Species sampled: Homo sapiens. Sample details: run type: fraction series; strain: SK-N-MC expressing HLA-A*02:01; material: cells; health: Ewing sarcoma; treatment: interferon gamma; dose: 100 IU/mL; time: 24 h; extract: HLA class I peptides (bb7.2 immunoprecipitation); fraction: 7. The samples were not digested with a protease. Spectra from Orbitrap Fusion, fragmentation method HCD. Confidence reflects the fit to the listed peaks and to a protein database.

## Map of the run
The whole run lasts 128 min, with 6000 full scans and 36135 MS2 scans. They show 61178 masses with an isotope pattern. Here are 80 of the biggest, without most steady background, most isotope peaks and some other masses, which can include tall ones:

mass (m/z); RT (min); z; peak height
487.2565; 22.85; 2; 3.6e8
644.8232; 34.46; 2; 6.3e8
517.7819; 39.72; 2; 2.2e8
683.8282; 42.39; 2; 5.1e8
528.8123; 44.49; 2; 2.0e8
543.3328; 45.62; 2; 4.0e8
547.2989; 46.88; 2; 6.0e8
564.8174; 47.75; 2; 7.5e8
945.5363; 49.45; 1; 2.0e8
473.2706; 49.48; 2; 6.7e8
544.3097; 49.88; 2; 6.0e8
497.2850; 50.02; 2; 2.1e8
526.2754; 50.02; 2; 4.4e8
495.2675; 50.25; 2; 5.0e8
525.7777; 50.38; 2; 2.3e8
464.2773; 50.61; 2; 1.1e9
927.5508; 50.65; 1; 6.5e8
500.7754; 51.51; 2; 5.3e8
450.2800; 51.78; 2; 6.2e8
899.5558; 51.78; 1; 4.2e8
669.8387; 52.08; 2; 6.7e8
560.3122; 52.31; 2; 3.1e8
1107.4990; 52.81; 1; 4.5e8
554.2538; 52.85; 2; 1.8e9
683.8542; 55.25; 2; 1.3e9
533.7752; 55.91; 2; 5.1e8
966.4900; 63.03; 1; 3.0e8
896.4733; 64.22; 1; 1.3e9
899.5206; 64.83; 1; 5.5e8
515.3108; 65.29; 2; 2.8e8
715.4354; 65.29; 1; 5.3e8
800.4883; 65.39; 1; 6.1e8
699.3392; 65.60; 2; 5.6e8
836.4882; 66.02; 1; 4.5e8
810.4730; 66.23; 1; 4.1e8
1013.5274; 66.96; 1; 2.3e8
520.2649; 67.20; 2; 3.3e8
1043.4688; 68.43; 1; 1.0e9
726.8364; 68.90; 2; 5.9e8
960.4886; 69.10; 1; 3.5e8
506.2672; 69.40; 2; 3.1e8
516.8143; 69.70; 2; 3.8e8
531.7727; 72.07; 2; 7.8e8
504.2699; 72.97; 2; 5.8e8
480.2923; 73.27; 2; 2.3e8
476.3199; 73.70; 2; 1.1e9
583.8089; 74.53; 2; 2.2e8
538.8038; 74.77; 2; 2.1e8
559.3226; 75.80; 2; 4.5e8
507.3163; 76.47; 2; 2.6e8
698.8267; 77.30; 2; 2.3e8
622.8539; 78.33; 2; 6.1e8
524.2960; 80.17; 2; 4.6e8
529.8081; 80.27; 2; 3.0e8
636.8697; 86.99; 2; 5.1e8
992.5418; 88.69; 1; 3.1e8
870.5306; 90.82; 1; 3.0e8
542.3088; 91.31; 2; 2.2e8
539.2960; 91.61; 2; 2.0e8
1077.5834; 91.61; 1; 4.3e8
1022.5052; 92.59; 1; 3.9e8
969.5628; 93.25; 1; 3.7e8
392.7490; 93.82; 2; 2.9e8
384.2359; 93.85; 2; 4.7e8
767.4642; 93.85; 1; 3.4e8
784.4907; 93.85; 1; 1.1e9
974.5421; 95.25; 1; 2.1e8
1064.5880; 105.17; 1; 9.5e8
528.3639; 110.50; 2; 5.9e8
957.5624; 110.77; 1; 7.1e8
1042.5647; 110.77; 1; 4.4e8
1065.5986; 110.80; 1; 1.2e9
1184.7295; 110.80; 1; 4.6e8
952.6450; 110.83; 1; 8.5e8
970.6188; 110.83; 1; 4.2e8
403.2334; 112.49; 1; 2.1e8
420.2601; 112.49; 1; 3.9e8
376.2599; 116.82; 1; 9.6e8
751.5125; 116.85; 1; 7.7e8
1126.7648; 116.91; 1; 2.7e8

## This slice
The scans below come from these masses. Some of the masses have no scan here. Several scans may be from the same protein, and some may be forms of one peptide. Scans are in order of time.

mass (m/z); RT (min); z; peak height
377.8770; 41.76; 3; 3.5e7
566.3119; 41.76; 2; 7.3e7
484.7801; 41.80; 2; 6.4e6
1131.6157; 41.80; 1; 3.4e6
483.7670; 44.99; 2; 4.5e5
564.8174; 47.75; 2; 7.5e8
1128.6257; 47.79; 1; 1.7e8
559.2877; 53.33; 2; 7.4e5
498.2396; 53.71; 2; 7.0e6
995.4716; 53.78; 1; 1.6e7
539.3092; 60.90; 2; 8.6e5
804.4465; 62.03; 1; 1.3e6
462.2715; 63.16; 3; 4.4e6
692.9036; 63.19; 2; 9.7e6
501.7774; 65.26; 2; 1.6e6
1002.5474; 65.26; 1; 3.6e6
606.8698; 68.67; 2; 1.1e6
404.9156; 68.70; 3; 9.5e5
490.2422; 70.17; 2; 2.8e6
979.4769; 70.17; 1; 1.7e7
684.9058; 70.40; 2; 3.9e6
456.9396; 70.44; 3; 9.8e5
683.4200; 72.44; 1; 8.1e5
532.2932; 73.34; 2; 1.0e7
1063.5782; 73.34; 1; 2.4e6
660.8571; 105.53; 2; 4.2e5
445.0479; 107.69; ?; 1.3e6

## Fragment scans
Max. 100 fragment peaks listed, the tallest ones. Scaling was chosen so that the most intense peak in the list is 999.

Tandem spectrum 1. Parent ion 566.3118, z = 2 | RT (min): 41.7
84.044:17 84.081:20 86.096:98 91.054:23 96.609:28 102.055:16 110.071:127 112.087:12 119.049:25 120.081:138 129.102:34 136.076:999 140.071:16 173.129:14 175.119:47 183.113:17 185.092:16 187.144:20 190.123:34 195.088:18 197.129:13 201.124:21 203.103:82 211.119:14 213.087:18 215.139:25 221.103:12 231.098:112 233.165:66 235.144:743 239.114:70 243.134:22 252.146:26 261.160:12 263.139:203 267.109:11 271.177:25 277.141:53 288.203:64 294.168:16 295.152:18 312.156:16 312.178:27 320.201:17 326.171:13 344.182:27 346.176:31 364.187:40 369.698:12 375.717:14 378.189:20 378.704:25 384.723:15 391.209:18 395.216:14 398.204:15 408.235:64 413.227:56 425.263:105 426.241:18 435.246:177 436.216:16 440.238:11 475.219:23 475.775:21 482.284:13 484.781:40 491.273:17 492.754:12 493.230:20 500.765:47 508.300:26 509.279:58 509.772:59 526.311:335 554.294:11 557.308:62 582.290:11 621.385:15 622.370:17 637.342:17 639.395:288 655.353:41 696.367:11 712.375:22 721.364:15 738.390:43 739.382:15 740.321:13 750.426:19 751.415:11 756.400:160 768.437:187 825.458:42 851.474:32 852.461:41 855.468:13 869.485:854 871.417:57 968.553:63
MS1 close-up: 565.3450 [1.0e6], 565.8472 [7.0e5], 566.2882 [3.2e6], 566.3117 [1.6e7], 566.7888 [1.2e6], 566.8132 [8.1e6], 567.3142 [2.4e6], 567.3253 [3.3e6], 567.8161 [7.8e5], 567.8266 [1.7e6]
Annotation: 288.203 [y2+] | 425.263 [y3+] | 526.311 [y4+] | 639.395 [y5+] | 320.201 [y5++] | 768.437 [y6+] | 384.723 [y6++] | 869.485 [y7+] | 435.246 [y7++] | 968.553 [y8+] | 484.781 [y8++] | 263.139 [b2+] | 364.187 [b3+] | 493.230 [b4+] | 500.765 [b8++] | 271.177 [y2-NH3+] | 408.235 [y3-NH3+] | 508.300 [y4-H2O+] | 509.279 [y4-NH3+] | 621.385 [y5-H2O+] | 622.370 [y5-NH3+] | 750.426 [y6-H2O+] | 751.415 [y6-NH3+] | 375.717 [y6-H2O++] | 851.474 [y7-H2O+] | 852.461 [y7-NH3+] | 426.241 [y7-H2O++] | 475.775 [y8-H2O++] | 346.176 [b3-H2O+] | 475.219 [b4-H2O+] | 235.144 [a2+] | 557.308 [parent-H2O++] | 173.129 [VT-CO internal] | 183.113 [VT-H2O internal] | 187.144 [LT-CO internal] | 197.129 [LT-H2O internal] | 201.124 [VT internal] | 203.103 [TE-CO internal] | 211.119 [TH-CO internal] | 213.087 [TE-H2O internal] | 215.139 [LT internal] | 221.103 [TH-H2O internal] | 231.098 [TE internal] | 239.114 [TH internal] | 243.134 [EL internal] | 294.168 [HR internal] | 326.171 [TEL-H2O internal] | 344.182 [TEL internal] | 395.216 [THR internal] | 84.044 [Imm-E-H2O] | 86.096 [Imm-L/I] | 102.055 [Imm-E] | 110.071 [Imm-H] | 112.087 [Imm-R-NH3] | 136.076 [Imm-Y]
Best hit: YVTELTHRI (0.99)
Protein: Guanylate-binding protein 1 (GBP1, P32455) (or a close relative)

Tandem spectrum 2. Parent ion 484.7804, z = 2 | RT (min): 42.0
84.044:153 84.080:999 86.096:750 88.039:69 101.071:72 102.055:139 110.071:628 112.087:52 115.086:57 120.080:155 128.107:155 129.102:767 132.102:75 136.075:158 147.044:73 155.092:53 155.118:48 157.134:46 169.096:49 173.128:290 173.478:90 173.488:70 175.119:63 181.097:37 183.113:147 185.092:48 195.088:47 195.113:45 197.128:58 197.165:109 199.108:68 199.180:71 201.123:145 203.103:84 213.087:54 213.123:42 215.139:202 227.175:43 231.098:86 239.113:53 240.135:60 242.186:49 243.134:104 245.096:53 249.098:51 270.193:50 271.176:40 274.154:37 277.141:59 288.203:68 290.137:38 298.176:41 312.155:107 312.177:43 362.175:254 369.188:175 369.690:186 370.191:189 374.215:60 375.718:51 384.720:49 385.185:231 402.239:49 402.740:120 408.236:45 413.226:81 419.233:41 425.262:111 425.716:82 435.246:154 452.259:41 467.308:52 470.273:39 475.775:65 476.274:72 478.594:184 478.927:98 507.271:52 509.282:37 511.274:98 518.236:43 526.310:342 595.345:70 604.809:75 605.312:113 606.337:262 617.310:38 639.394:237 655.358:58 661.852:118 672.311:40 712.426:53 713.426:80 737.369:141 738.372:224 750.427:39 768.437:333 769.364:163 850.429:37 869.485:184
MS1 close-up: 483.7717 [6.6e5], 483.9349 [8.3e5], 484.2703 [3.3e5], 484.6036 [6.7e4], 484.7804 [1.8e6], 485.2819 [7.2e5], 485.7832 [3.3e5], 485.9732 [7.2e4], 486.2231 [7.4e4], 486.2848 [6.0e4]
Against scan 1, the neutral mass is about 163.06 Da lighter. The peaks in common include that scan's y2+, y3+, y4+, y5+, y6+, y6++, y7+ and y7++. Shifted by that mass, divided by the ion's charge: that scan's b3+ to 201.123 (b2+ here), b8++ to 419.233 (b7++ here).
Annotation: 132.102 [y1+] | 288.203 [y2+] | 425.262 [y3+] | 526.310 [y4+] | 639.394 [y5+] | 768.437 [y6+] | 384.720 [y6++] | 869.485 [y7+] | 435.246 [y7++] | 201.123 [b2+] | 419.233 [b7++] | 270.193 [y2-H2O+] | 271.176 [y2-NH3+] | 408.236 [y3-NH3+] | 509.282 [y4-NH3+] | 750.427 [y6-H2O+] | 375.718 [y6-H2O++] | 183.113 [b2-H2O+] | 312.155 [b3-H2O+] | 173.128 [a2+] | 475.775 [parent-H2O++] | 84.044 [Imm-E-H2O] | 86.096 [Imm-L/I] | 102.055 [Imm-E] | 110.071 [Imm-H] | 112.087 [Imm-R-NH3] | 476.274 [parent-H2O++ isotope]
Best hit: VTELTHRI (0.98)
Protein: Guanylate-binding protein 1 (GBP1, P32455) (or a close relative)

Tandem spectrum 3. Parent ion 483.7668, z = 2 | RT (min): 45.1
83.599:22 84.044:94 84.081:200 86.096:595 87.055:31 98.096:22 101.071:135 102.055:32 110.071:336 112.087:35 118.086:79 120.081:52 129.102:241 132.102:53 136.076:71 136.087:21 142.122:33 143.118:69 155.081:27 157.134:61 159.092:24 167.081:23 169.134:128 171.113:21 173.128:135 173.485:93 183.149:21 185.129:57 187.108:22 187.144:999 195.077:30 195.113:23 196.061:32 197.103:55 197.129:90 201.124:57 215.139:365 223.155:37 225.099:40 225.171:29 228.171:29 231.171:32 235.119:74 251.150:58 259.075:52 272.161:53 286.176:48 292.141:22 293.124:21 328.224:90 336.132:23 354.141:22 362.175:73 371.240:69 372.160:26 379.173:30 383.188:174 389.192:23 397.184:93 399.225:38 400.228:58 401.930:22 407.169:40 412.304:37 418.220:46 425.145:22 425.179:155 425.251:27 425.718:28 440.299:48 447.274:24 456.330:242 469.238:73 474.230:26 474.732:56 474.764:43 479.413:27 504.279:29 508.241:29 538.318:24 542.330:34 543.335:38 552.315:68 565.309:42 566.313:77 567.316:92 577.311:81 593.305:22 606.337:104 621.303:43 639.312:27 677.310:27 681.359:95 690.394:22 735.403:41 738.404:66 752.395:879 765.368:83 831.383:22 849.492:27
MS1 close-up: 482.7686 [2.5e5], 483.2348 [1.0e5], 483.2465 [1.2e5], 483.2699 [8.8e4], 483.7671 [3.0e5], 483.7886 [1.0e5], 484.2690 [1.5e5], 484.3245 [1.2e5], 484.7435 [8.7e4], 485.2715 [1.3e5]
Annotation: 132.102 [y1+] | 231.171 [y2+] | 328.224 [y3+] | 552.315 [y5+] | 681.359 [y6+] | 752.395 [y7+] | 215.139 [b2+] | 286.176 [b3+] | 639.312 [b6+] | 418.220 [b8++] | 447.274 [y4-H2O+] | 197.129 [b2-H2O+] | 621.303 [b6-H2O+] | 187.144 [a2+] | 474.764 [parent-H2O++] | 157.134 [LA-CO internal] | 185.129 [LA internal] | 197.103 [SH-CO internal] | 225.099 [SH internal] | 235.119 [HP internal] | 336.132 [ESH-H2O internal] | 354.141 [ESH internal] | 425.179 [AESH internal] | 84.044 [Imm-E-H2O] | 86.096 [Imm-L/I] | 102.055 [Imm-E] | 110.071 [Imm-H]
Best hit: TLAESHPVL (0.99)
Protein: Protein Abitram (ABITRAM, Q9NX38)

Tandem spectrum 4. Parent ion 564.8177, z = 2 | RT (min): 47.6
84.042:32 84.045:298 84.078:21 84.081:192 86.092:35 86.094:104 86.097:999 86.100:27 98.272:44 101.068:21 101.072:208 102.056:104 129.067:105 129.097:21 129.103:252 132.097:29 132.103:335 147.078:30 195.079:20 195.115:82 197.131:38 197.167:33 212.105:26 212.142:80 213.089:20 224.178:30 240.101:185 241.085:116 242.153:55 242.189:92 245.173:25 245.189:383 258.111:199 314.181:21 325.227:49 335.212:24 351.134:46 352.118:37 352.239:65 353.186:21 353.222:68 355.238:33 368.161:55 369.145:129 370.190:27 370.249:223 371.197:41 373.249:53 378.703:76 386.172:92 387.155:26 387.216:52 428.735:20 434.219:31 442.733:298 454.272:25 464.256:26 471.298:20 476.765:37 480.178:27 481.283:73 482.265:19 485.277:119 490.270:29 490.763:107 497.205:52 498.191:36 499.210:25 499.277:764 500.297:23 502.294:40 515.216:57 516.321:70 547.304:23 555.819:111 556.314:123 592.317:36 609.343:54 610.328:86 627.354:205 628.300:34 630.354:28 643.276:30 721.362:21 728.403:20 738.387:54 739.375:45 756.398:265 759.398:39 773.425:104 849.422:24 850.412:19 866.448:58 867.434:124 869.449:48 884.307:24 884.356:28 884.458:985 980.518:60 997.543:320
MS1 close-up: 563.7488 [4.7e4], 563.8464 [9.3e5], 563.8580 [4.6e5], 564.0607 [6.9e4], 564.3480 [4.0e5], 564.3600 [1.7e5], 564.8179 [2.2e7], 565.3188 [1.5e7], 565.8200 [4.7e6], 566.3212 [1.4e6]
Annotation: 132.103 [y1+] | 245.189 [y2+] | 373.249 [y3+] | 502.294 [y4+] | 630.354 [y5+] | 759.398 [y6+] | 242.189 [b2+] | 370.249 [b3+] | 627.354 [b5+] | 314.181 [b5++] | 756.398 [b6+] | 378.703 [b6++] | 884.458 [b7+] | 442.733 [b7++] | 997.543 [b8+] | 499.277 [b8++] | 355.238 [y3-H2O+] | 869.449 [y7-H2O+] | 224.178 [b2-H2O+] | 352.239 [b3-H2O+] | 353.222 [b3-NH3+] | 481.283 [b4-H2O+] | 482.265 [b4-NH3+] | 609.343 [b5-H2O+] | 610.328 [b5-NH3+] | 738.387 [b6-H2O+] | 739.375 [b6-NH3+] | 370.190 [b6-NH3++] | 866.448 [b7-H2O+] | 867.434 [b7-NH3+] | 434.219 [b7-NH3++] | 980.518 [b8-NH3+] | 490.270 [b8-H2O++] | 490.763 [b8-NH3++] | 728.403 [a6+] | 555.819 [parent-H2O++] | 556.314 [parent-NH3++] | 240.101 [QE-H2O internal] | 242.153 [LQ internal] | 258.111 [QE internal] | 353.186 [LQE-H2O internal] | 368.161 [QEQ-H2O internal] | 369.145 [EQE-H2O internal] | 371.197 [LQE internal] | 386.172 [QEQ internal] | 387.155 [EQE internal] | 515.216 [QEQE internal] | 84.045 [Imm-E-H2O] | 84.081 [Imm-K-NH3] | 86.097 [Imm-L/I] | 101.072 [Imm-Q] | 102.056 [Imm-E]
Best hit: KLQEQEQLL (0.99)
Protein: Guanylate-binding protein 1 (GBP1, P32455)

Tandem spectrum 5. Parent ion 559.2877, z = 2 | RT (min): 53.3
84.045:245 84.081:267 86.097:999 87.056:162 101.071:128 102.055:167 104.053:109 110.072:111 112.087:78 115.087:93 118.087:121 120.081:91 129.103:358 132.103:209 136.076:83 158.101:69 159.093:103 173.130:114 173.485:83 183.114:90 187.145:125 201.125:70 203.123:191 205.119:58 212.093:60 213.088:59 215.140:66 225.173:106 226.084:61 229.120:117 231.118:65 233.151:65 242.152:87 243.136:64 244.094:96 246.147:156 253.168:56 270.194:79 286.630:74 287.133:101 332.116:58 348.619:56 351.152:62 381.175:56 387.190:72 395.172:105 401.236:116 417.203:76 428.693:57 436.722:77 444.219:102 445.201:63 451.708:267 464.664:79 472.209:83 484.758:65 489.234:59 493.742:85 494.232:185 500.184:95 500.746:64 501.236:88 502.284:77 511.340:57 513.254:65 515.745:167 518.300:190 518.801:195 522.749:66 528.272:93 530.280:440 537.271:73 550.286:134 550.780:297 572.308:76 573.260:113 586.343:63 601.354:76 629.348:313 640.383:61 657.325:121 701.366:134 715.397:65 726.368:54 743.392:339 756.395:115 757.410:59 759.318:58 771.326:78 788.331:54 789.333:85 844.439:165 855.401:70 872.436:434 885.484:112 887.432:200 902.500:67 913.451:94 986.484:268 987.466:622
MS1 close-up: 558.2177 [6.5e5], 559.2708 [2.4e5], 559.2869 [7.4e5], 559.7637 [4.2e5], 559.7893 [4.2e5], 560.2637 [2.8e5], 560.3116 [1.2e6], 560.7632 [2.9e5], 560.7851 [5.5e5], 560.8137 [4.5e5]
Annotation: 132.103 [y1+] | 246.147 [y2+] | 489.234 [y4+] | 270.194 [b2+] | 401.236 [b3+] | 530.280 [b4+] | 629.348 [b5+] | 743.392 [b6+] | 872.436 [b7+] | 436.722 [b7++] | 986.484 [b8+] | 493.742 [b8++] | 229.120 [y2-NH3+] | 472.209 [y4-NH3+] | 253.168 [b2-NH3+] | 513.254 [b4-NH3+] | 726.368 [b6-NH3+] | 855.401 [b7-NH3+] | 502.284 [a4+] | 601.354 [a5+] | 715.397 [a6+] | 844.439 [a7+] | 550.286 [parent-H2O++] | 550.780 [parent-NH3++] | 84.045 [Imm-E-H2O] | 86.097 [Imm-L/I] | 87.056 [Imm-N] | 102.055 [Imm-E] | 104.053 [Imm-M] | 112.087 [Imm-R-NH3]
Best hit: RLMEVNENI (0.95)
Protein: Protein Abitram (ABITRAM, Q9NX38)
Likely interfering peptide: KLMNVDPDSV, charge 2, m/z 559.28; its peaks: 118.087 [y1+] | 205.119 [y2+] | 417.203 [y4+] | 586.343 [b5+] | 701.366 [b6+] | 913.451 [b8+]

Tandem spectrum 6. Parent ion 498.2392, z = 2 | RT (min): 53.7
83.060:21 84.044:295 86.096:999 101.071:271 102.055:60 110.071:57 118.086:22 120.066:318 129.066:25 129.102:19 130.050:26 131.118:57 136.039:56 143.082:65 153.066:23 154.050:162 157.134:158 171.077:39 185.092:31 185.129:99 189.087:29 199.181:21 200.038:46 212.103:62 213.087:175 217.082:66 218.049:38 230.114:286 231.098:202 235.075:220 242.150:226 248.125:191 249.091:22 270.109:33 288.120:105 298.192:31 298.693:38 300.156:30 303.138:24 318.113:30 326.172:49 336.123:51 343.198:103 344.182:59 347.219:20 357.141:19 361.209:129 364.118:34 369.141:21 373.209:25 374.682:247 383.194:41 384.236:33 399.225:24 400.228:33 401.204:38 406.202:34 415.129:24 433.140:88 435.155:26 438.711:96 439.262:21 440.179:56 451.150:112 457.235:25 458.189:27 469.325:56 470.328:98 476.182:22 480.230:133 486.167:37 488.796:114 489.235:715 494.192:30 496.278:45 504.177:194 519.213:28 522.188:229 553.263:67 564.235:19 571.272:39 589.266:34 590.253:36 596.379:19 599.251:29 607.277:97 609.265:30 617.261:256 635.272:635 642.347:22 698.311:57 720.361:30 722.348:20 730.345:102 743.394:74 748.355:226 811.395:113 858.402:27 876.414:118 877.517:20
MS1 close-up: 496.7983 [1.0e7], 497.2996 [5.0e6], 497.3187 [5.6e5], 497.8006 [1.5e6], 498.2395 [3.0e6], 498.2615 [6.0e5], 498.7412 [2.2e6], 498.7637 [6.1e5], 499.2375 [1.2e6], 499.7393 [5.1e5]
Annotation: 120.066 [y1+] | 248.125 [y2+] | 361.209 [y3+] | 235.075 [b2+] | 336.123 [b3+] | 451.150 [b4+] | 522.188 [b5+] | 635.272 [b6+] | 748.355 [b7+] | 876.414 [b8+] | 102.055 [y1-H2O+] | 230.114 [y2-H2O+] | 231.098 [y2-NH3+] | 343.198 [y3-H2O+] | 344.182 [y3-NH3+] | 642.347 [y6-H2O+] | 743.394 [y7-H2O+] | 171.077 [b2-CH4SO+] | 318.113 [b3-H2O+] | 433.140 [b4-H2O+] | 458.189 [b5-CH4SO+] | 504.177 [b5-H2O+] | 571.272 [b6-CH4SO+] | 617.261 [b6-H2O+] | 730.345 [b7-H2O+] | 858.402 [b8-H2O+] | 494.192 [a5+] | 607.277 [a6+] | 720.361 [a7+] | 489.235 [parent-H2O++] | 157.134 [AI-CO internal] | 185.129 [AI internal] | 189.087 [TD-CO internal] | 217.082 [TD internal] | 242.150 [LQ internal] | 249.091 [M[+15.9949]T internal] | 270.109 [TDA-H2O internal] | 288.120 [TDA internal] | 300.156 [DAI internal] | 364.118 [M[+15.9949]TD internal] | 401.204 [TDAI internal] | 435.155 [M[+15.9949]TDA internal] | 84.044 [Imm-Q-NH3] | 86.096 [Imm-L/I] | 101.071 [Imm-Q]
Best hit: SM[+15.9949]TDAILQT (0.99)
Protein: Guanylate-binding protein 1 (GBP1, P32455)

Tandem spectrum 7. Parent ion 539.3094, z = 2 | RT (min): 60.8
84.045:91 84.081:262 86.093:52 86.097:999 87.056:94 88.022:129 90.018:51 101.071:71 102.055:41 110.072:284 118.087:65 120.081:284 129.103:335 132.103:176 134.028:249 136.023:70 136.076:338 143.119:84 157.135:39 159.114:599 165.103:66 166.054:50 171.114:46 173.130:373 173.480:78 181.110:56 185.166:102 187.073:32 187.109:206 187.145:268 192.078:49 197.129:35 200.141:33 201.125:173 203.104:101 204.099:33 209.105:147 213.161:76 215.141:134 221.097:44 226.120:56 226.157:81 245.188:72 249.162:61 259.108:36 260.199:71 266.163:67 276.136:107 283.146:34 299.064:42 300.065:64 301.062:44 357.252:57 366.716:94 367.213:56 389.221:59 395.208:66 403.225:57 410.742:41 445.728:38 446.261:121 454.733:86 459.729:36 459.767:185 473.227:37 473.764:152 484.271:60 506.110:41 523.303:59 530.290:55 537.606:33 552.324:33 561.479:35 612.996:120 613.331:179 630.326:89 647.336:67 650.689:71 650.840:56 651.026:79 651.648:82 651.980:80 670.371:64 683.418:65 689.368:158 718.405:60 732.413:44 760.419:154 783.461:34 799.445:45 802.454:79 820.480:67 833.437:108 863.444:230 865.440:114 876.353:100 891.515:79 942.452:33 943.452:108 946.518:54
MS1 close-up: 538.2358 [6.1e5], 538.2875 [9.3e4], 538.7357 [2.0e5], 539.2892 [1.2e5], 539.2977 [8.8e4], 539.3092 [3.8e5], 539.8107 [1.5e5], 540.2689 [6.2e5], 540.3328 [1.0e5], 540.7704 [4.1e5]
Annotation: 132.103 [y1+] | 245.188 [y2+] | 683.418 [y5+] | 820.480 [y6+] | 410.742 [y6++] | 891.515 [y7+] | 446.261 [y7++] | 187.109 [b2+] | 395.208 [b4+] | 523.303 [b5+] | 670.371 [b6+] | 833.437 [b7+] | 946.518 [b8+] | 473.764 [b8++] | 159.114 [a2+] | 367.213 [a4+] | 484.271 [AHKF internal] | 552.324 [KFYL internal] | 84.081 [Imm-K-NH3] | 86.097 [Imm-L/I] | 110.072 [Imm-H] | 120.081 [Imm-F] | 136.076 [Imm-Y]
Best hit: SVAHKFYLL (0.99)
Protein: Protein wntless homolog (WLS, Q5T9L3)

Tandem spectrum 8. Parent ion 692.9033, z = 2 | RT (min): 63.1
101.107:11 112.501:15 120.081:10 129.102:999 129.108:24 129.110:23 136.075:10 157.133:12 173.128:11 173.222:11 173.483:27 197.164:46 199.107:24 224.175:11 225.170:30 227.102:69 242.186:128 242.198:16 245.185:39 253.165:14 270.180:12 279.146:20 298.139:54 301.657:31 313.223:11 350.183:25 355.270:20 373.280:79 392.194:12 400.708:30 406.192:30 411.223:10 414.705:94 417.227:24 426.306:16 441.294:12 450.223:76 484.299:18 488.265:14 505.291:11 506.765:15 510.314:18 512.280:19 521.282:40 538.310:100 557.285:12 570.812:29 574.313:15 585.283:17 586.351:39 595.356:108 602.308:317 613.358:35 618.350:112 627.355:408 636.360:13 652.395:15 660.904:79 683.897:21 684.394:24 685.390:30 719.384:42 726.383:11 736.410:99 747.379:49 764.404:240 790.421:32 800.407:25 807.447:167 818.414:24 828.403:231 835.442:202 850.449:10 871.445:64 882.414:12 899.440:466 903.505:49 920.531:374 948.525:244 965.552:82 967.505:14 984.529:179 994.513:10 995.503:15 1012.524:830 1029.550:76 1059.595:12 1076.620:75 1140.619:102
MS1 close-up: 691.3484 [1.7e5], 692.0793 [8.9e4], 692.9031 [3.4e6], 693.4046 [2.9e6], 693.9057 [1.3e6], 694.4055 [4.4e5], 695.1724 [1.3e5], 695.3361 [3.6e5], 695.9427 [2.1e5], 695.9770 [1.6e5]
Annotation: 245.185 [y2+] | 373.280 [y3+] | 417.227 [b3+] | 488.265 [b4+] | 602.308 [b5+] | 350.183 [b6++] | 828.403 [b7+] | 414.705 [b7++] | 899.440 [b8+] | 450.223 [b8++] | 1012.524 [b9+] | 506.765 [b9++] | 1140.619 [b10+] | 570.812 [b10++] | 627.355 [b11++] | 355.270 [y3-H2O+] | 253.165 [b2-NH3+] | 538.310 [b5-CH4SO+] | 585.283 [b5-NH3+] | 764.404 [b7-CH4SO+] | 406.192 [b7-NH3++] | 835.442 [b8-CH4SO+] | 882.414 [b8-NH3+] | 948.525 [b9-CH4SO+] | 994.513 [b9-H2O+] | 995.503 [b9-NH3+] | 1076.620 [b10-CH4SO+] | 618.350 [b11-H2O++] | 242.198 [a2+] | 574.313 [a5+] | 800.407 [a7+] | 871.445 [a8+] | 984.529 [a9+] | 660.904 [parent-CH4SO++] | 683.897 [parent-H2O++] | 684.394 [parent-NH3++] | 199.107 [PE-CO internal] | 227.102 [PE internal] | 242.186 [LK internal] | 298.139 [PEA internal] | 313.223 [ALK internal] | 411.223 [PEAL internal] | 426.306 [ALKI internal] | 101.107 [Imm-K]
Best hit: RLM[+15.9949]ANPEALKIL (0.99)
Protein: Guanylate-binding protein 1 (GBP1, P32455)

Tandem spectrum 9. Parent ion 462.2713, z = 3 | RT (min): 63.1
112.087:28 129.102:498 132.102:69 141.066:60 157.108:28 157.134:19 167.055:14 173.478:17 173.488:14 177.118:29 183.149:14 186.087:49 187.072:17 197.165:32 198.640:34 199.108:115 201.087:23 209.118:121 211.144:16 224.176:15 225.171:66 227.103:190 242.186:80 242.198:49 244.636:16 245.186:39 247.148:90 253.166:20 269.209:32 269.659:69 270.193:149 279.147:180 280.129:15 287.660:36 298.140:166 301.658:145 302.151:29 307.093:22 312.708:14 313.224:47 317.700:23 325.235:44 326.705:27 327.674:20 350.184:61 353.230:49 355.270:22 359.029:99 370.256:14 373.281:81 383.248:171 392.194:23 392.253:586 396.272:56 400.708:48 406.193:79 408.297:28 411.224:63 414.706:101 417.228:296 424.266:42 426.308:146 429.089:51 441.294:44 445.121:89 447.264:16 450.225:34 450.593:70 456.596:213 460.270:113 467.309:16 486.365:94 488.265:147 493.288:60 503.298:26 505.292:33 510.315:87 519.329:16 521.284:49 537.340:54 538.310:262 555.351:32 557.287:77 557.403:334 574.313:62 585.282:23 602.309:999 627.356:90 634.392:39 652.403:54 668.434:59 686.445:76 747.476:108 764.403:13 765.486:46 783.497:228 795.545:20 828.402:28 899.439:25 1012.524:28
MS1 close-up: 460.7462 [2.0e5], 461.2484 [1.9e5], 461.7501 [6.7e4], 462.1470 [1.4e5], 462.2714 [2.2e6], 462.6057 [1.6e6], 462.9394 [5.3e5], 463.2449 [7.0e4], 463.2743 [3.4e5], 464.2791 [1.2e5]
The same neutral mass as scan 8, at another charge and at about the same time. The peaks in common include that scan's b7+, b7++, b8+, b8++, b9+, b11++, y2+ and y3+.
Annotation: 132.102 [y1+] | 245.186 [y2+] | 373.281 [y3+] | 486.365 [y4+] | 557.403 [y5+] | 686.445 [y6+] | 783.497 [y7+] | 392.253 [y7++] | 270.193 [b2+] | 417.228 [b3+] | 209.118 [b3++] | 488.265 [b4+] | 244.636 [b4++] | 602.309 [b5+] | 301.658 [b5++] | 350.184 [b6++] | 828.402 [b7+] | 414.706 [b7++] | 899.439 [b8+] | 450.225 [b8++] | 1012.524 [b9+] | 627.356 [b11++] | 355.270 [y3-H2O+] | 668.434 [y6-H2O+] | 765.486 [y7-H2O+] | 383.248 [y7-H2O++] | 253.166 [b2-NH3+] | 353.230 [b3-CH4SO+] | 424.266 [b4-CH4SO+] | 538.310 [b5-CH4SO+] | 585.282 [b5-NH3+] | 764.403 [b7-CH4SO+] | 406.193 [b7-NH3++] | 242.198 [a2+] | 460.270 [a4+] | 574.313 [a5+] | 456.596 [parent-NH3+++] | 186.087 [AN internal] | 199.108 [PE-CO internal] | 201.087 [EA internal] | 227.103 [PE internal] | 242.186 [LK internal] | 280.129 [PEA-H2O internal] | 298.140 [PEA internal] | 313.224 [ALK internal] | 411.224 [PEAL internal] | 426.308 [ALKI internal] | 652.403 [PEALKI internal] | 112.087 [Imm-R-NH3]
Best hit: RLM[+15.9949]ANPEALKIL (0.99)
Protein: Guanylate-binding protein 1 (GBP1, P32455)

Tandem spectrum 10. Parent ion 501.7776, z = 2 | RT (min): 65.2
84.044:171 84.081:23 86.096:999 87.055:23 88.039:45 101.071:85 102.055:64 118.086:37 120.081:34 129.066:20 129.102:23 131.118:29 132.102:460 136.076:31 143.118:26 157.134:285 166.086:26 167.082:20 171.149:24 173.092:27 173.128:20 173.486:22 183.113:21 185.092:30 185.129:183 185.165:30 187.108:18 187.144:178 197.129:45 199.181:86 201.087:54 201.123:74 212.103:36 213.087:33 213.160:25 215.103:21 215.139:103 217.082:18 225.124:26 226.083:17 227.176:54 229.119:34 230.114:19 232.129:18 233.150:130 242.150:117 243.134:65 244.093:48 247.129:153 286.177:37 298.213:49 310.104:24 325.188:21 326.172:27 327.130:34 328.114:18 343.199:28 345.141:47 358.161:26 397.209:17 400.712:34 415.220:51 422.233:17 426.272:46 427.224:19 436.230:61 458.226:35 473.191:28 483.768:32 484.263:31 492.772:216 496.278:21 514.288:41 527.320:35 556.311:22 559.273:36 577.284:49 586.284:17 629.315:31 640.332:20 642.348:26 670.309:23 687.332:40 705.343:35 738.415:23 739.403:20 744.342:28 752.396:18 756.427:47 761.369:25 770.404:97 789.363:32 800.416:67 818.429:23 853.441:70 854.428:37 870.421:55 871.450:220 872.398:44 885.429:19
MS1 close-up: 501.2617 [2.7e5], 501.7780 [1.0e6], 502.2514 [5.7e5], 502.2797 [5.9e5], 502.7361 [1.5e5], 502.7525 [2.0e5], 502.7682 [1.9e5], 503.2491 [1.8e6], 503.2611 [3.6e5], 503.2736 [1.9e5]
Annotation: 132.102 [y1+] | 233.150 [y2+] | 577.284 [y5+] | 705.343 [y6+] | 818.429 [y7+] | 185.129 [b2+] | 298.213 [b3+] | 426.272 [b4+] | 527.320 [b5+] | 642.348 [b6+] | 770.404 [b7+] | 871.450 [b8+] | 215.139 [y2-H2O+] | 343.199 [y3-H2O+] | 458.226 [y4-H2O+] | 559.273 [y5-H2O+] | 687.332 [y6-H2O+] | 800.416 [y7-H2O+] | 752.396 [b7-H2O+] | 853.441 [b8-H2O+] | 854.428 [b8-NH3+] | 157.134 [a2+] | 492.772 [parent-H2O++] | 199.181 [IL-CO internal] | 212.103 [QT-H2O internal] | 217.082 [TD internal] | 227.176 [IL internal] | 230.114 [QT internal] | 242.150 [LQ internal] | 244.093 [DQ internal] | 327.130 [QTD-H2O internal] | 345.141 [QTD internal] | 84.044 [Imm-Q-NH3] | 86.096 [Imm-L/I] | 88.039 [Imm-D] | 101.071 [Imm-Q]
Best hit: AILQTDQTL (0.99)
Protein: Guanylate-binding protein 1 (GBP1, P32455)
Likely interfering peptide: TLAEVDDQL, charge 2, m/z 502.25; its peaks: 286.177 [b3+] | 415.220 [b4+] | 514.288 [b5+] | 629.315 [b6+] | 744.342 [b7+] | 789.363 [y7+] | 872.398 [b8+]

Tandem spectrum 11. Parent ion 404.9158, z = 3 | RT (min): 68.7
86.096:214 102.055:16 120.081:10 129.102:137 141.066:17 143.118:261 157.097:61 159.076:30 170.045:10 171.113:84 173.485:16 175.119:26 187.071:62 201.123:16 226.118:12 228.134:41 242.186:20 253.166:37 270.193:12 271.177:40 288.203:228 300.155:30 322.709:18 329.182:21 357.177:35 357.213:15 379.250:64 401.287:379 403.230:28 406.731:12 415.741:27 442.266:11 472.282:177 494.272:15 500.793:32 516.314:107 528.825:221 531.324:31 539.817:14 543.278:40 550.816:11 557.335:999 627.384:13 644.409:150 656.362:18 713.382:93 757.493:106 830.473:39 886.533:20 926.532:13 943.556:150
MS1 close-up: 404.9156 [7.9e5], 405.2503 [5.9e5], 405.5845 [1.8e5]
Annotation: 288.203 [y2+] | 401.287 [y3+] | 516.314 [y4+] | 644.409 [y5+] | 322.709 [y5++] | 757.493 [y6+] | 379.250 [y6++] | 886.533 [y7+] | 943.556 [y8+] | 472.282 [y8++] | 528.825 [y9++] | 557.335 [y10++] | 157.097 [b2+] | 406.731 [b8++] | 270.193 [y2-H2O+] | 271.177 [y2-NH3+] | 627.384 [y5-NH3+] | 926.532 [y8-NH3+] | 129.102 [a2+] | 242.186 [a3+] | 143.118 [GI-CO internal] | 159.076 [GE-CO internal] | 171.113 [GI internal] | 187.071 [GE internal] | 228.134 [GIG internal] | 300.155 [IGE internal] | 357.177 [GIGE internal] | 357.213 [IKD internal] | 86.096 [Imm-L/I] | 102.055 [Imm-E]
Best hit: VGIGEIKDIRL (0.99)
Protein: Protein wntless homolog (WLS, Q5T9L3)

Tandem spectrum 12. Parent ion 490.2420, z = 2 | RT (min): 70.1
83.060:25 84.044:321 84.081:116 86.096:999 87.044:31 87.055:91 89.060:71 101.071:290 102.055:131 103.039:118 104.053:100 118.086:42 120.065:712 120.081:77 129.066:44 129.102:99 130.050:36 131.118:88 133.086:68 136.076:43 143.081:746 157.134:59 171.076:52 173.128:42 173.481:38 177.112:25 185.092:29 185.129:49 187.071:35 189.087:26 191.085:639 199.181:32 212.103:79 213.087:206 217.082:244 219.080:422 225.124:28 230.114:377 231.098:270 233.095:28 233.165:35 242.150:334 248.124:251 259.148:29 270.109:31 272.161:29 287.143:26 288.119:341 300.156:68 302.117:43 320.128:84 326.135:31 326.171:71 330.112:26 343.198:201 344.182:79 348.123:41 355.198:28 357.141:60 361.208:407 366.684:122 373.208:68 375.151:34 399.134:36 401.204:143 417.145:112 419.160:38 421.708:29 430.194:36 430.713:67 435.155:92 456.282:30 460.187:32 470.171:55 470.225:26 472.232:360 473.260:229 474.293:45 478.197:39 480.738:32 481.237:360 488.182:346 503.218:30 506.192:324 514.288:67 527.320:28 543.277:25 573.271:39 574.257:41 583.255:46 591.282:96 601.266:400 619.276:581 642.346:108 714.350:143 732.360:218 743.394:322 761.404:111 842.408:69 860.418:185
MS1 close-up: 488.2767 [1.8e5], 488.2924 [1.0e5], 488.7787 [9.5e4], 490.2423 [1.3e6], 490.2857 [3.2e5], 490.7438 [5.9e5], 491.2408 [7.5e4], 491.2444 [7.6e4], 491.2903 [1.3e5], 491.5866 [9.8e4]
Relative to scan 6, the neutral mass is about 15.99 Da lighter. Recurring here: scan 6's y1+, y2+ and y3+. Shifted by that mass: scan 6's b2+ to 219.080, b3+ to 320.128, b4+ to 435.155, b5+ to 506.192, b6+ to 619.276.
Annotation: 120.065 [y1+] | 248.124 [y2+] | 361.208 [y3+] | 474.293 [y4+] | 761.404 [y7+] | 219.080 [b2+] | 320.128 [b3+] | 435.155 [b4+] | 506.192 [b5+] | 619.276 [b6+] | 732.360 [b7+] | 860.418 [b8+] | 102.055 [y1-H2O+] | 230.114 [y2-H2O+] | 231.098 [y2-NH3+] | 343.198 [y3-H2O+] | 344.182 [y3-NH3+] | 456.282 [y4-H2O+] | 527.320 [y5-H2O+] | 642.346 [y6-H2O+] | 743.394 [y7-H2O+] | 302.117 [b3-H2O+] | 417.145 [b4-H2O+] | 488.182 [b5-H2O+] | 601.266 [b6-H2O+] | 714.350 [b7-H2O+] | 842.408 [b8-H2O+] | 191.085 [a2+] | 478.197 [a5+] | 591.282 [a6+] | 481.237 [parent-H2O++] | 157.134 [AI-CO internal] | 185.129 [AI internal] | 187.071 [DA internal] | 189.087 [TD-CO internal] | 217.082 [TD internal] | 233.095 [MT internal] | 242.150 [LQ internal] | 270.109 [TDA-H2O internal] | 288.119 [TDA internal] | 300.156 [DAI internal] | 330.112 [MTD-H2O internal] | 348.123 [MTD internal] | 401.204 [TDAI internal] | 419.160 [MTDA internal] | 84.044 [Imm-Q-NH3] | 86.096 [Imm-L/I] | 101.071 [Imm-Q] | 104.053 [Imm-M]
Best hit: SMTDAILQT (0.99)
Protein: Guanylate-binding protein 1 (GBP1, P32455)

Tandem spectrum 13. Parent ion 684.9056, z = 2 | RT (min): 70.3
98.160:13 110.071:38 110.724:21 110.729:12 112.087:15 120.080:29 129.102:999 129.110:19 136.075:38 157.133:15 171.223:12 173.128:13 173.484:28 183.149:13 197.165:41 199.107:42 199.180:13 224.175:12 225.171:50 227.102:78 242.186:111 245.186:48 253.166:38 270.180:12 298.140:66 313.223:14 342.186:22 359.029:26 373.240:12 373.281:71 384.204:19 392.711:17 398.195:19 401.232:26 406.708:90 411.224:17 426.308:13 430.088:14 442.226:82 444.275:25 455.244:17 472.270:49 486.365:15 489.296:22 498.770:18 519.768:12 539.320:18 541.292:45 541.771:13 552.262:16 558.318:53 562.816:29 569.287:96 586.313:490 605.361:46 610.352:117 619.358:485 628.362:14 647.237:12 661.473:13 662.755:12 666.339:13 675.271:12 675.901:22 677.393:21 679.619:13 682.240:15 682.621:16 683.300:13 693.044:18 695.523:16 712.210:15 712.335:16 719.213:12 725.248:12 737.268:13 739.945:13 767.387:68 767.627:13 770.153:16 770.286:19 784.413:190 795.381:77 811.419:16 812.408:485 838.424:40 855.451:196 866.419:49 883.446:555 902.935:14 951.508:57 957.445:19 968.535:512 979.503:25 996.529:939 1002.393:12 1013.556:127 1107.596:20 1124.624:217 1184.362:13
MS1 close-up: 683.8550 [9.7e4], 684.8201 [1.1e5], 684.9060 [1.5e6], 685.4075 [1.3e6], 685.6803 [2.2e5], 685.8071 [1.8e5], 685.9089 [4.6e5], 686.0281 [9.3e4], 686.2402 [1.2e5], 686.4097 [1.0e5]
Against scan 8, the neutral mass is about 16.00 Da lighter. Shared peaks include that scan's y2+ and y3+. Moved by the same mass, divided by the ion's charge: scan 8's b3+ to 401.232, b4+ to 472.270, b5+ to 586.313, b6++ to 342.186, b7+ to 812.408.
Annotation: 245.186 [y2+] | 373.281 [y3+] | 486.365 [y4+] | 401.232 [b3+] | 472.270 [b4+] | 586.313 [b5+] | 342.186 [b6++] | 812.408 [b7+] | 406.708 [b7++] | 883.446 [b8+] | 442.226 [b8++] | 996.529 [b9+] | 498.770 [b9++] | 1124.624 [b10+] | 562.816 [b10++] | 619.358 [b11++] | 253.166 [b2-NH3+] | 384.204 [b3-NH3+] | 455.244 [b4-NH3+] | 569.287 [b5-NH3+] | 666.339 [b6-NH3+] | 795.381 [b7-NH3+] | 398.195 [b7-NH3++] | 866.419 [b8-NH3+] | 979.503 [b9-NH3+] | 1107.596 [b10-NH3+] | 610.352 [b11-H2O++] | 373.240 [a3+] | 444.275 [a4+] | 558.318 [a5+] | 784.413 [a7+] | 855.451 [a8+] | 968.535 [a9+] | 675.901 [parent-H2O++] | 199.107 [PE-CO internal] | 227.102 [PE internal] | 242.186 [LK internal] | 298.140 [PEA internal] | 313.223 [ALK internal] | 411.224 [PEAL internal] | 426.308 [ALKI internal] | 539.320 [PEALK internal] | 112.087 [Imm-R-NH3]
Best hit: RLMANPEALKIL (0.99)
Protein: Guanylate-binding protein 1 (GBP1, P32455)

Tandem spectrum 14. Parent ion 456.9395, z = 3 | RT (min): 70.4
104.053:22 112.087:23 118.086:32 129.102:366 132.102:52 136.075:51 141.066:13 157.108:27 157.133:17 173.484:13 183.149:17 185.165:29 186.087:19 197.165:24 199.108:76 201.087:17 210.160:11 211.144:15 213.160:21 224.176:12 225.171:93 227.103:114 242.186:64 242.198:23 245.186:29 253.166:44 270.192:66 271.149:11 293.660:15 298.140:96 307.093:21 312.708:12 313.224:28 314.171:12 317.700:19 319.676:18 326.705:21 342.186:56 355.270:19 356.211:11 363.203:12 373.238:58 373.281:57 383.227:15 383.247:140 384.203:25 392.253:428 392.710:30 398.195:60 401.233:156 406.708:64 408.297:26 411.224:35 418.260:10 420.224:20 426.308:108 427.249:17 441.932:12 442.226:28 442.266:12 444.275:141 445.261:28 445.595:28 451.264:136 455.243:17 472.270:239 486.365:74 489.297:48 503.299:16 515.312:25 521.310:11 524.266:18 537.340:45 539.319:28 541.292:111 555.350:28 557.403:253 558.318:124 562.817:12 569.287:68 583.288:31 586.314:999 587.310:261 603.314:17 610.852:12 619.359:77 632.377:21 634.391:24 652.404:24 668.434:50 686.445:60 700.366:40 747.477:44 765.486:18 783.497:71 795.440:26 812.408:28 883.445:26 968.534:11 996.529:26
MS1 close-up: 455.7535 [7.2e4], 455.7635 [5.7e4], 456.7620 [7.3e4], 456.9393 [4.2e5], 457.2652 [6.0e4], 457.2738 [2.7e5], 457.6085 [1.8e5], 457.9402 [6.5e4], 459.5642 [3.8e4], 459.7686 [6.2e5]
The same neutral mass as scan 13, in a different charge state and at about the same time. Recurring here: that scan's b8+, b8++, b9+, b10++, b11++, y2+, y3+ and y4+.
Annotation: 132.102 [y1+] | 245.186 [y2+] | 373.281 [y3+] | 486.365 [y4+] | 557.403 [y5+] | 686.445 [y6+] | 783.497 [y7+] | 392.253 [y7++] | 270.192 [b2+] | 401.233 [b3+] | 472.270 [b4+] | 586.314 [b5+] | 293.660 [b5++] | 342.186 [b6++] | 812.408 [b7+] | 406.708 [b7++] | 883.445 [b8+] | 442.226 [b8++] | 996.529 [b9+] | 562.817 [b10++] | 619.359 [b11++] | 355.270 [y3-H2O+] | 668.434 [y6-H2O+] | 765.486 [y7-H2O+] | 383.247 [y7-H2O++] | 253.166 [b2-NH3+] | 383.227 [b3-H2O+] | 384.203 [b3-NH3+] | 455.243 [b4-NH3+] | 569.287 [b5-NH3+] | 398.195 [b7-NH3++] | 242.198 [a2+] | 373.238 [a3+] | 444.275 [a4+] | 558.318 [a5+] | 968.534 [a9+] | 451.264 [parent-NH3+++] | 186.087 [AN internal] | 199.108 [PE-CO internal] | 201.087 [EA internal] | 227.103 [PE internal] | 242.186 [LK internal] | 298.140 [PEA internal] | 313.224 [ALK internal] | 314.171 [EAL internal] | 411.224 [PEAL internal] | 426.308 [ALKI internal] | 442.266 [EALK internal] | 539.319 [PEALK internal] | 652.404 [PEALKI internal] | 104.053 [Imm-M] | 112.087 [Imm-R-NH3]
Best hit: RLMANPEALKIL (0.99)
Protein: Guanylate-binding protein 1 (GBP1, P32455)

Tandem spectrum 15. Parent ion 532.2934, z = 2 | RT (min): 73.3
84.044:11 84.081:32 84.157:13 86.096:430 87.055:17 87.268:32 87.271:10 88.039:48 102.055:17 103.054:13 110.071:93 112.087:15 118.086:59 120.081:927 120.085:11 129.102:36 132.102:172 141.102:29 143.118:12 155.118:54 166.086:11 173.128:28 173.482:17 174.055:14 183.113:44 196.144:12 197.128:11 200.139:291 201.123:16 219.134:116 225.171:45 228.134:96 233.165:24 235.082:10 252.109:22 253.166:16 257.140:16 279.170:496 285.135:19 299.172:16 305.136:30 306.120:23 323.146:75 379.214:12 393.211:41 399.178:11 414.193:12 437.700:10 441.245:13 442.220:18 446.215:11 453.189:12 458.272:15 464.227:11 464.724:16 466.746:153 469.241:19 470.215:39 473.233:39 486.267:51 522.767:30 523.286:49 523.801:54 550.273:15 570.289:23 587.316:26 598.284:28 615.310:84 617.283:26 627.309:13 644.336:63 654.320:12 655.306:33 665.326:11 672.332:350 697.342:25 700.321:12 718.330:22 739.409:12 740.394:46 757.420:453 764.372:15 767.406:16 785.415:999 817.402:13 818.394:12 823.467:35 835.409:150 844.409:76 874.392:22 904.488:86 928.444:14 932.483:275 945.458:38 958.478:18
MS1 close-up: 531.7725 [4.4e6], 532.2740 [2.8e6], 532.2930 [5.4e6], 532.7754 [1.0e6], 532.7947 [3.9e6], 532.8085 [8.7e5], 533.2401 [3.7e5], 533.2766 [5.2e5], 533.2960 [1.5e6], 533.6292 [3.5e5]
Annotation: 132.102 [y1+] | 279.170 [y2+] | 486.267 [b4+] | 615.310 [b5+] | 672.332 [b6+] | 785.415 [b7+] | 393.211 [b7++] | 932.483 [b8+] | 466.746 [b8++] | 253.166 [b2-NH3+] | 469.241 [b4-NH3+] | 598.284 [b5-NH3+] | 654.320 [b6-H2O+] | 655.306 [b6-NH3+] | 767.406 [b7-H2O+] | 458.272 [a4+] | 587.316 [a5+] | 644.336 [a6+] | 757.420 [a7+] | 904.488 [a8+] | 523.286 [parent-H2O++] | 173.128 [LS-CO internal] | 183.113 [LS-H2O internal] | 201.123 [LS internal] | 84.044 [Imm-E-H2O] | 86.096 [Imm-L/I] | 102.055 [Imm-E] | 112.087 [Imm-R-NH3] | 120.081 [Imm-F]
Best hit: RLSEEGIFL (0.99)
Protein: Protein transport protein Sec24D (SEC24D, O94855)
Likely interfering peptide: NIANHFFTV, charge 2, m/z 531.77; its peaks: 118.086 [y1+] | 219.134 [y2+] | 228.134 [b2+] | 299.172 [b3+] | 550.273 [b5+] | 697.342 [b6+] | 764.372 [y6+] | 835.409 [y7+] | 844.409 [b7+] | 945.458 [b8+]

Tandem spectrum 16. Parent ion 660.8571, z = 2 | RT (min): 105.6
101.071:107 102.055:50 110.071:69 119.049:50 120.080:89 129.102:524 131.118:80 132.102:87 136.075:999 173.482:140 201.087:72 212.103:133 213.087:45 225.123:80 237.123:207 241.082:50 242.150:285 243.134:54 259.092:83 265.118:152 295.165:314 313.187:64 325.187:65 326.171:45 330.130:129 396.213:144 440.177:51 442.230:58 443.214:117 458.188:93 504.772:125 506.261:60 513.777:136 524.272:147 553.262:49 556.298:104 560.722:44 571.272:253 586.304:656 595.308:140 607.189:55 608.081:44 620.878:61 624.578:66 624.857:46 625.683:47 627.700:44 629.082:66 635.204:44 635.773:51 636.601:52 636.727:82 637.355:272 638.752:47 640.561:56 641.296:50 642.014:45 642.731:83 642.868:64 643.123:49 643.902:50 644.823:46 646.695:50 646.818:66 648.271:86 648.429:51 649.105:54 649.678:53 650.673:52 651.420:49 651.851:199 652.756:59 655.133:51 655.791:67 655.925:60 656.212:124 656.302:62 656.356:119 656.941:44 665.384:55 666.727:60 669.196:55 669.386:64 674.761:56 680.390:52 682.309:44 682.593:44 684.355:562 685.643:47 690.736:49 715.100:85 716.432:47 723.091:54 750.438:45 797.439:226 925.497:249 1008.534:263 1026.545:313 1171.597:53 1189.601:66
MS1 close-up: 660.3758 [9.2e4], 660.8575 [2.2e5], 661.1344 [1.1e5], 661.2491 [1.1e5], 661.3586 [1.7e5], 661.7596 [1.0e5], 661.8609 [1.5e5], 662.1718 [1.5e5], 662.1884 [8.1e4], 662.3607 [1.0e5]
Annotation: 132.102 [y1+] | 295.165 [y2+] | 396.213 [y3+] | 524.272 [y4+] | 637.355 [y5+] | 750.438 [y6+] | 1008.534 [y8+] | 242.150 [b2+] | 313.187 [b3+] | 442.230 [b4+] | 571.272 [b5+] | 684.355 [b6+] | 797.439 [b7+] | 925.497 [b8+] | 1026.545 [b9+] | 1189.601 [b10+] | 506.261 [y4-H2O+] | 225.123 [b2-NH3+] | 553.262 [b5-H2O+] | 1171.597 [b10-H2O+] | 651.851 [parent-H2O++] | 201.087 [AE internal] | 237.123 [TY-CO internal] | 241.082 [EE-H2O internal] | 243.134 [EI internal] | 259.092 [EE internal] | 265.118 [TY internal] | 330.130 [AEE internal] | 443.214 [AEEI internal] | 458.188 [QAEE internal] | 101.071 [Imm-Q] | 102.055 [Imm-E] | 136.075 [Imm-Y]
Best hit: IQAEEILQTYL (0.99)
Protein: Guanylate-binding protein 1 (GBP1, P32455) (or a close relative)

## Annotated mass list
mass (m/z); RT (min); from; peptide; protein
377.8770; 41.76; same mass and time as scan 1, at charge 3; YVTELTHRI; GBP1 (or a close relative)
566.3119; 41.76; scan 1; YVTELTHRI; GBP1 (or a close relative)
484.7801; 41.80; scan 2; VTELTHRI; GBP1 (or a close relative)
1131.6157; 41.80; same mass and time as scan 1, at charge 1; YVTELTHRI; GBP1 (or a close relative)
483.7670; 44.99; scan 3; TLAESHPVL; ABITRAM
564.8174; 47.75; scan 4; KLQEQEQLL; GBP1
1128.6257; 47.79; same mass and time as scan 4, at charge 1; KLQEQEQLL; GBP1
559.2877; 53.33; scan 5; RLMEVNENI; ABITRAM
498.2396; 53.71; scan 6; SM[+15.9949]TDAILQT; GBP1
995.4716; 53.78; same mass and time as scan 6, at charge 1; SM[+15.9949]TDAILQT; GBP1
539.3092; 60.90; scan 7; SVAHKFYLL; WLS
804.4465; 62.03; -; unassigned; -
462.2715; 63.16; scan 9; RLM[+15.9949]ANPEALKIL; GBP1
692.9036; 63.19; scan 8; RLM[+15.9949]ANPEALKIL; GBP1
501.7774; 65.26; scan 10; AILQTDQTL; GBP1
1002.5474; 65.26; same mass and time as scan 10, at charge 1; AILQTDQTL; GBP1
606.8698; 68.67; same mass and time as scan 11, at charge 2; VGIGEIKDIRL; WLS
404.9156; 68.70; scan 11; VGIGEIKDIRL; WLS
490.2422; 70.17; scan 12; SMTDAILQT; GBP1
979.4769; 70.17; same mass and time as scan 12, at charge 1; SMTDAILQT; GBP1
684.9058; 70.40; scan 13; RLMANPEALKIL; GBP1
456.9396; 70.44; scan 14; RLMANPEALKIL; GBP1
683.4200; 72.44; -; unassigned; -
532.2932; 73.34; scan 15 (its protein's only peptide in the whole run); RLSEEGIFL; SEC24D (rests on one peptide)
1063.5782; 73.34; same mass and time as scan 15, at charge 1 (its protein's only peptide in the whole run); RLSEEGIFL; SEC24D (rests on one peptide)
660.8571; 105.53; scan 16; IQAEEILQTYL; GBP1 (or a close relative)
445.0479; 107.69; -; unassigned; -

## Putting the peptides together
- Scans 1, 2, 4, 6, 8, 9, 10, 12, 13, 14 and 16: 7 peptides of Guanylate-binding protein 1 (GBP1, P32455). These scans cover residues 20-31, 144-152, 455-465, 470-482 and 553-561 of its 592 residues. 3 of the peptides could also come from a close relative.
- Scans 3 and 5: 2 peptides of Protein Abitram (ABITRAM, Q9NX38). These scans cover residues 49-57 and 118-126 of its 181 residues.
- Scans 7 and 11: 2 peptides of Protein wntless homolog (WLS, Q5T9L3). These scans cover residues 189-197 and 211-221 of its 541 residues.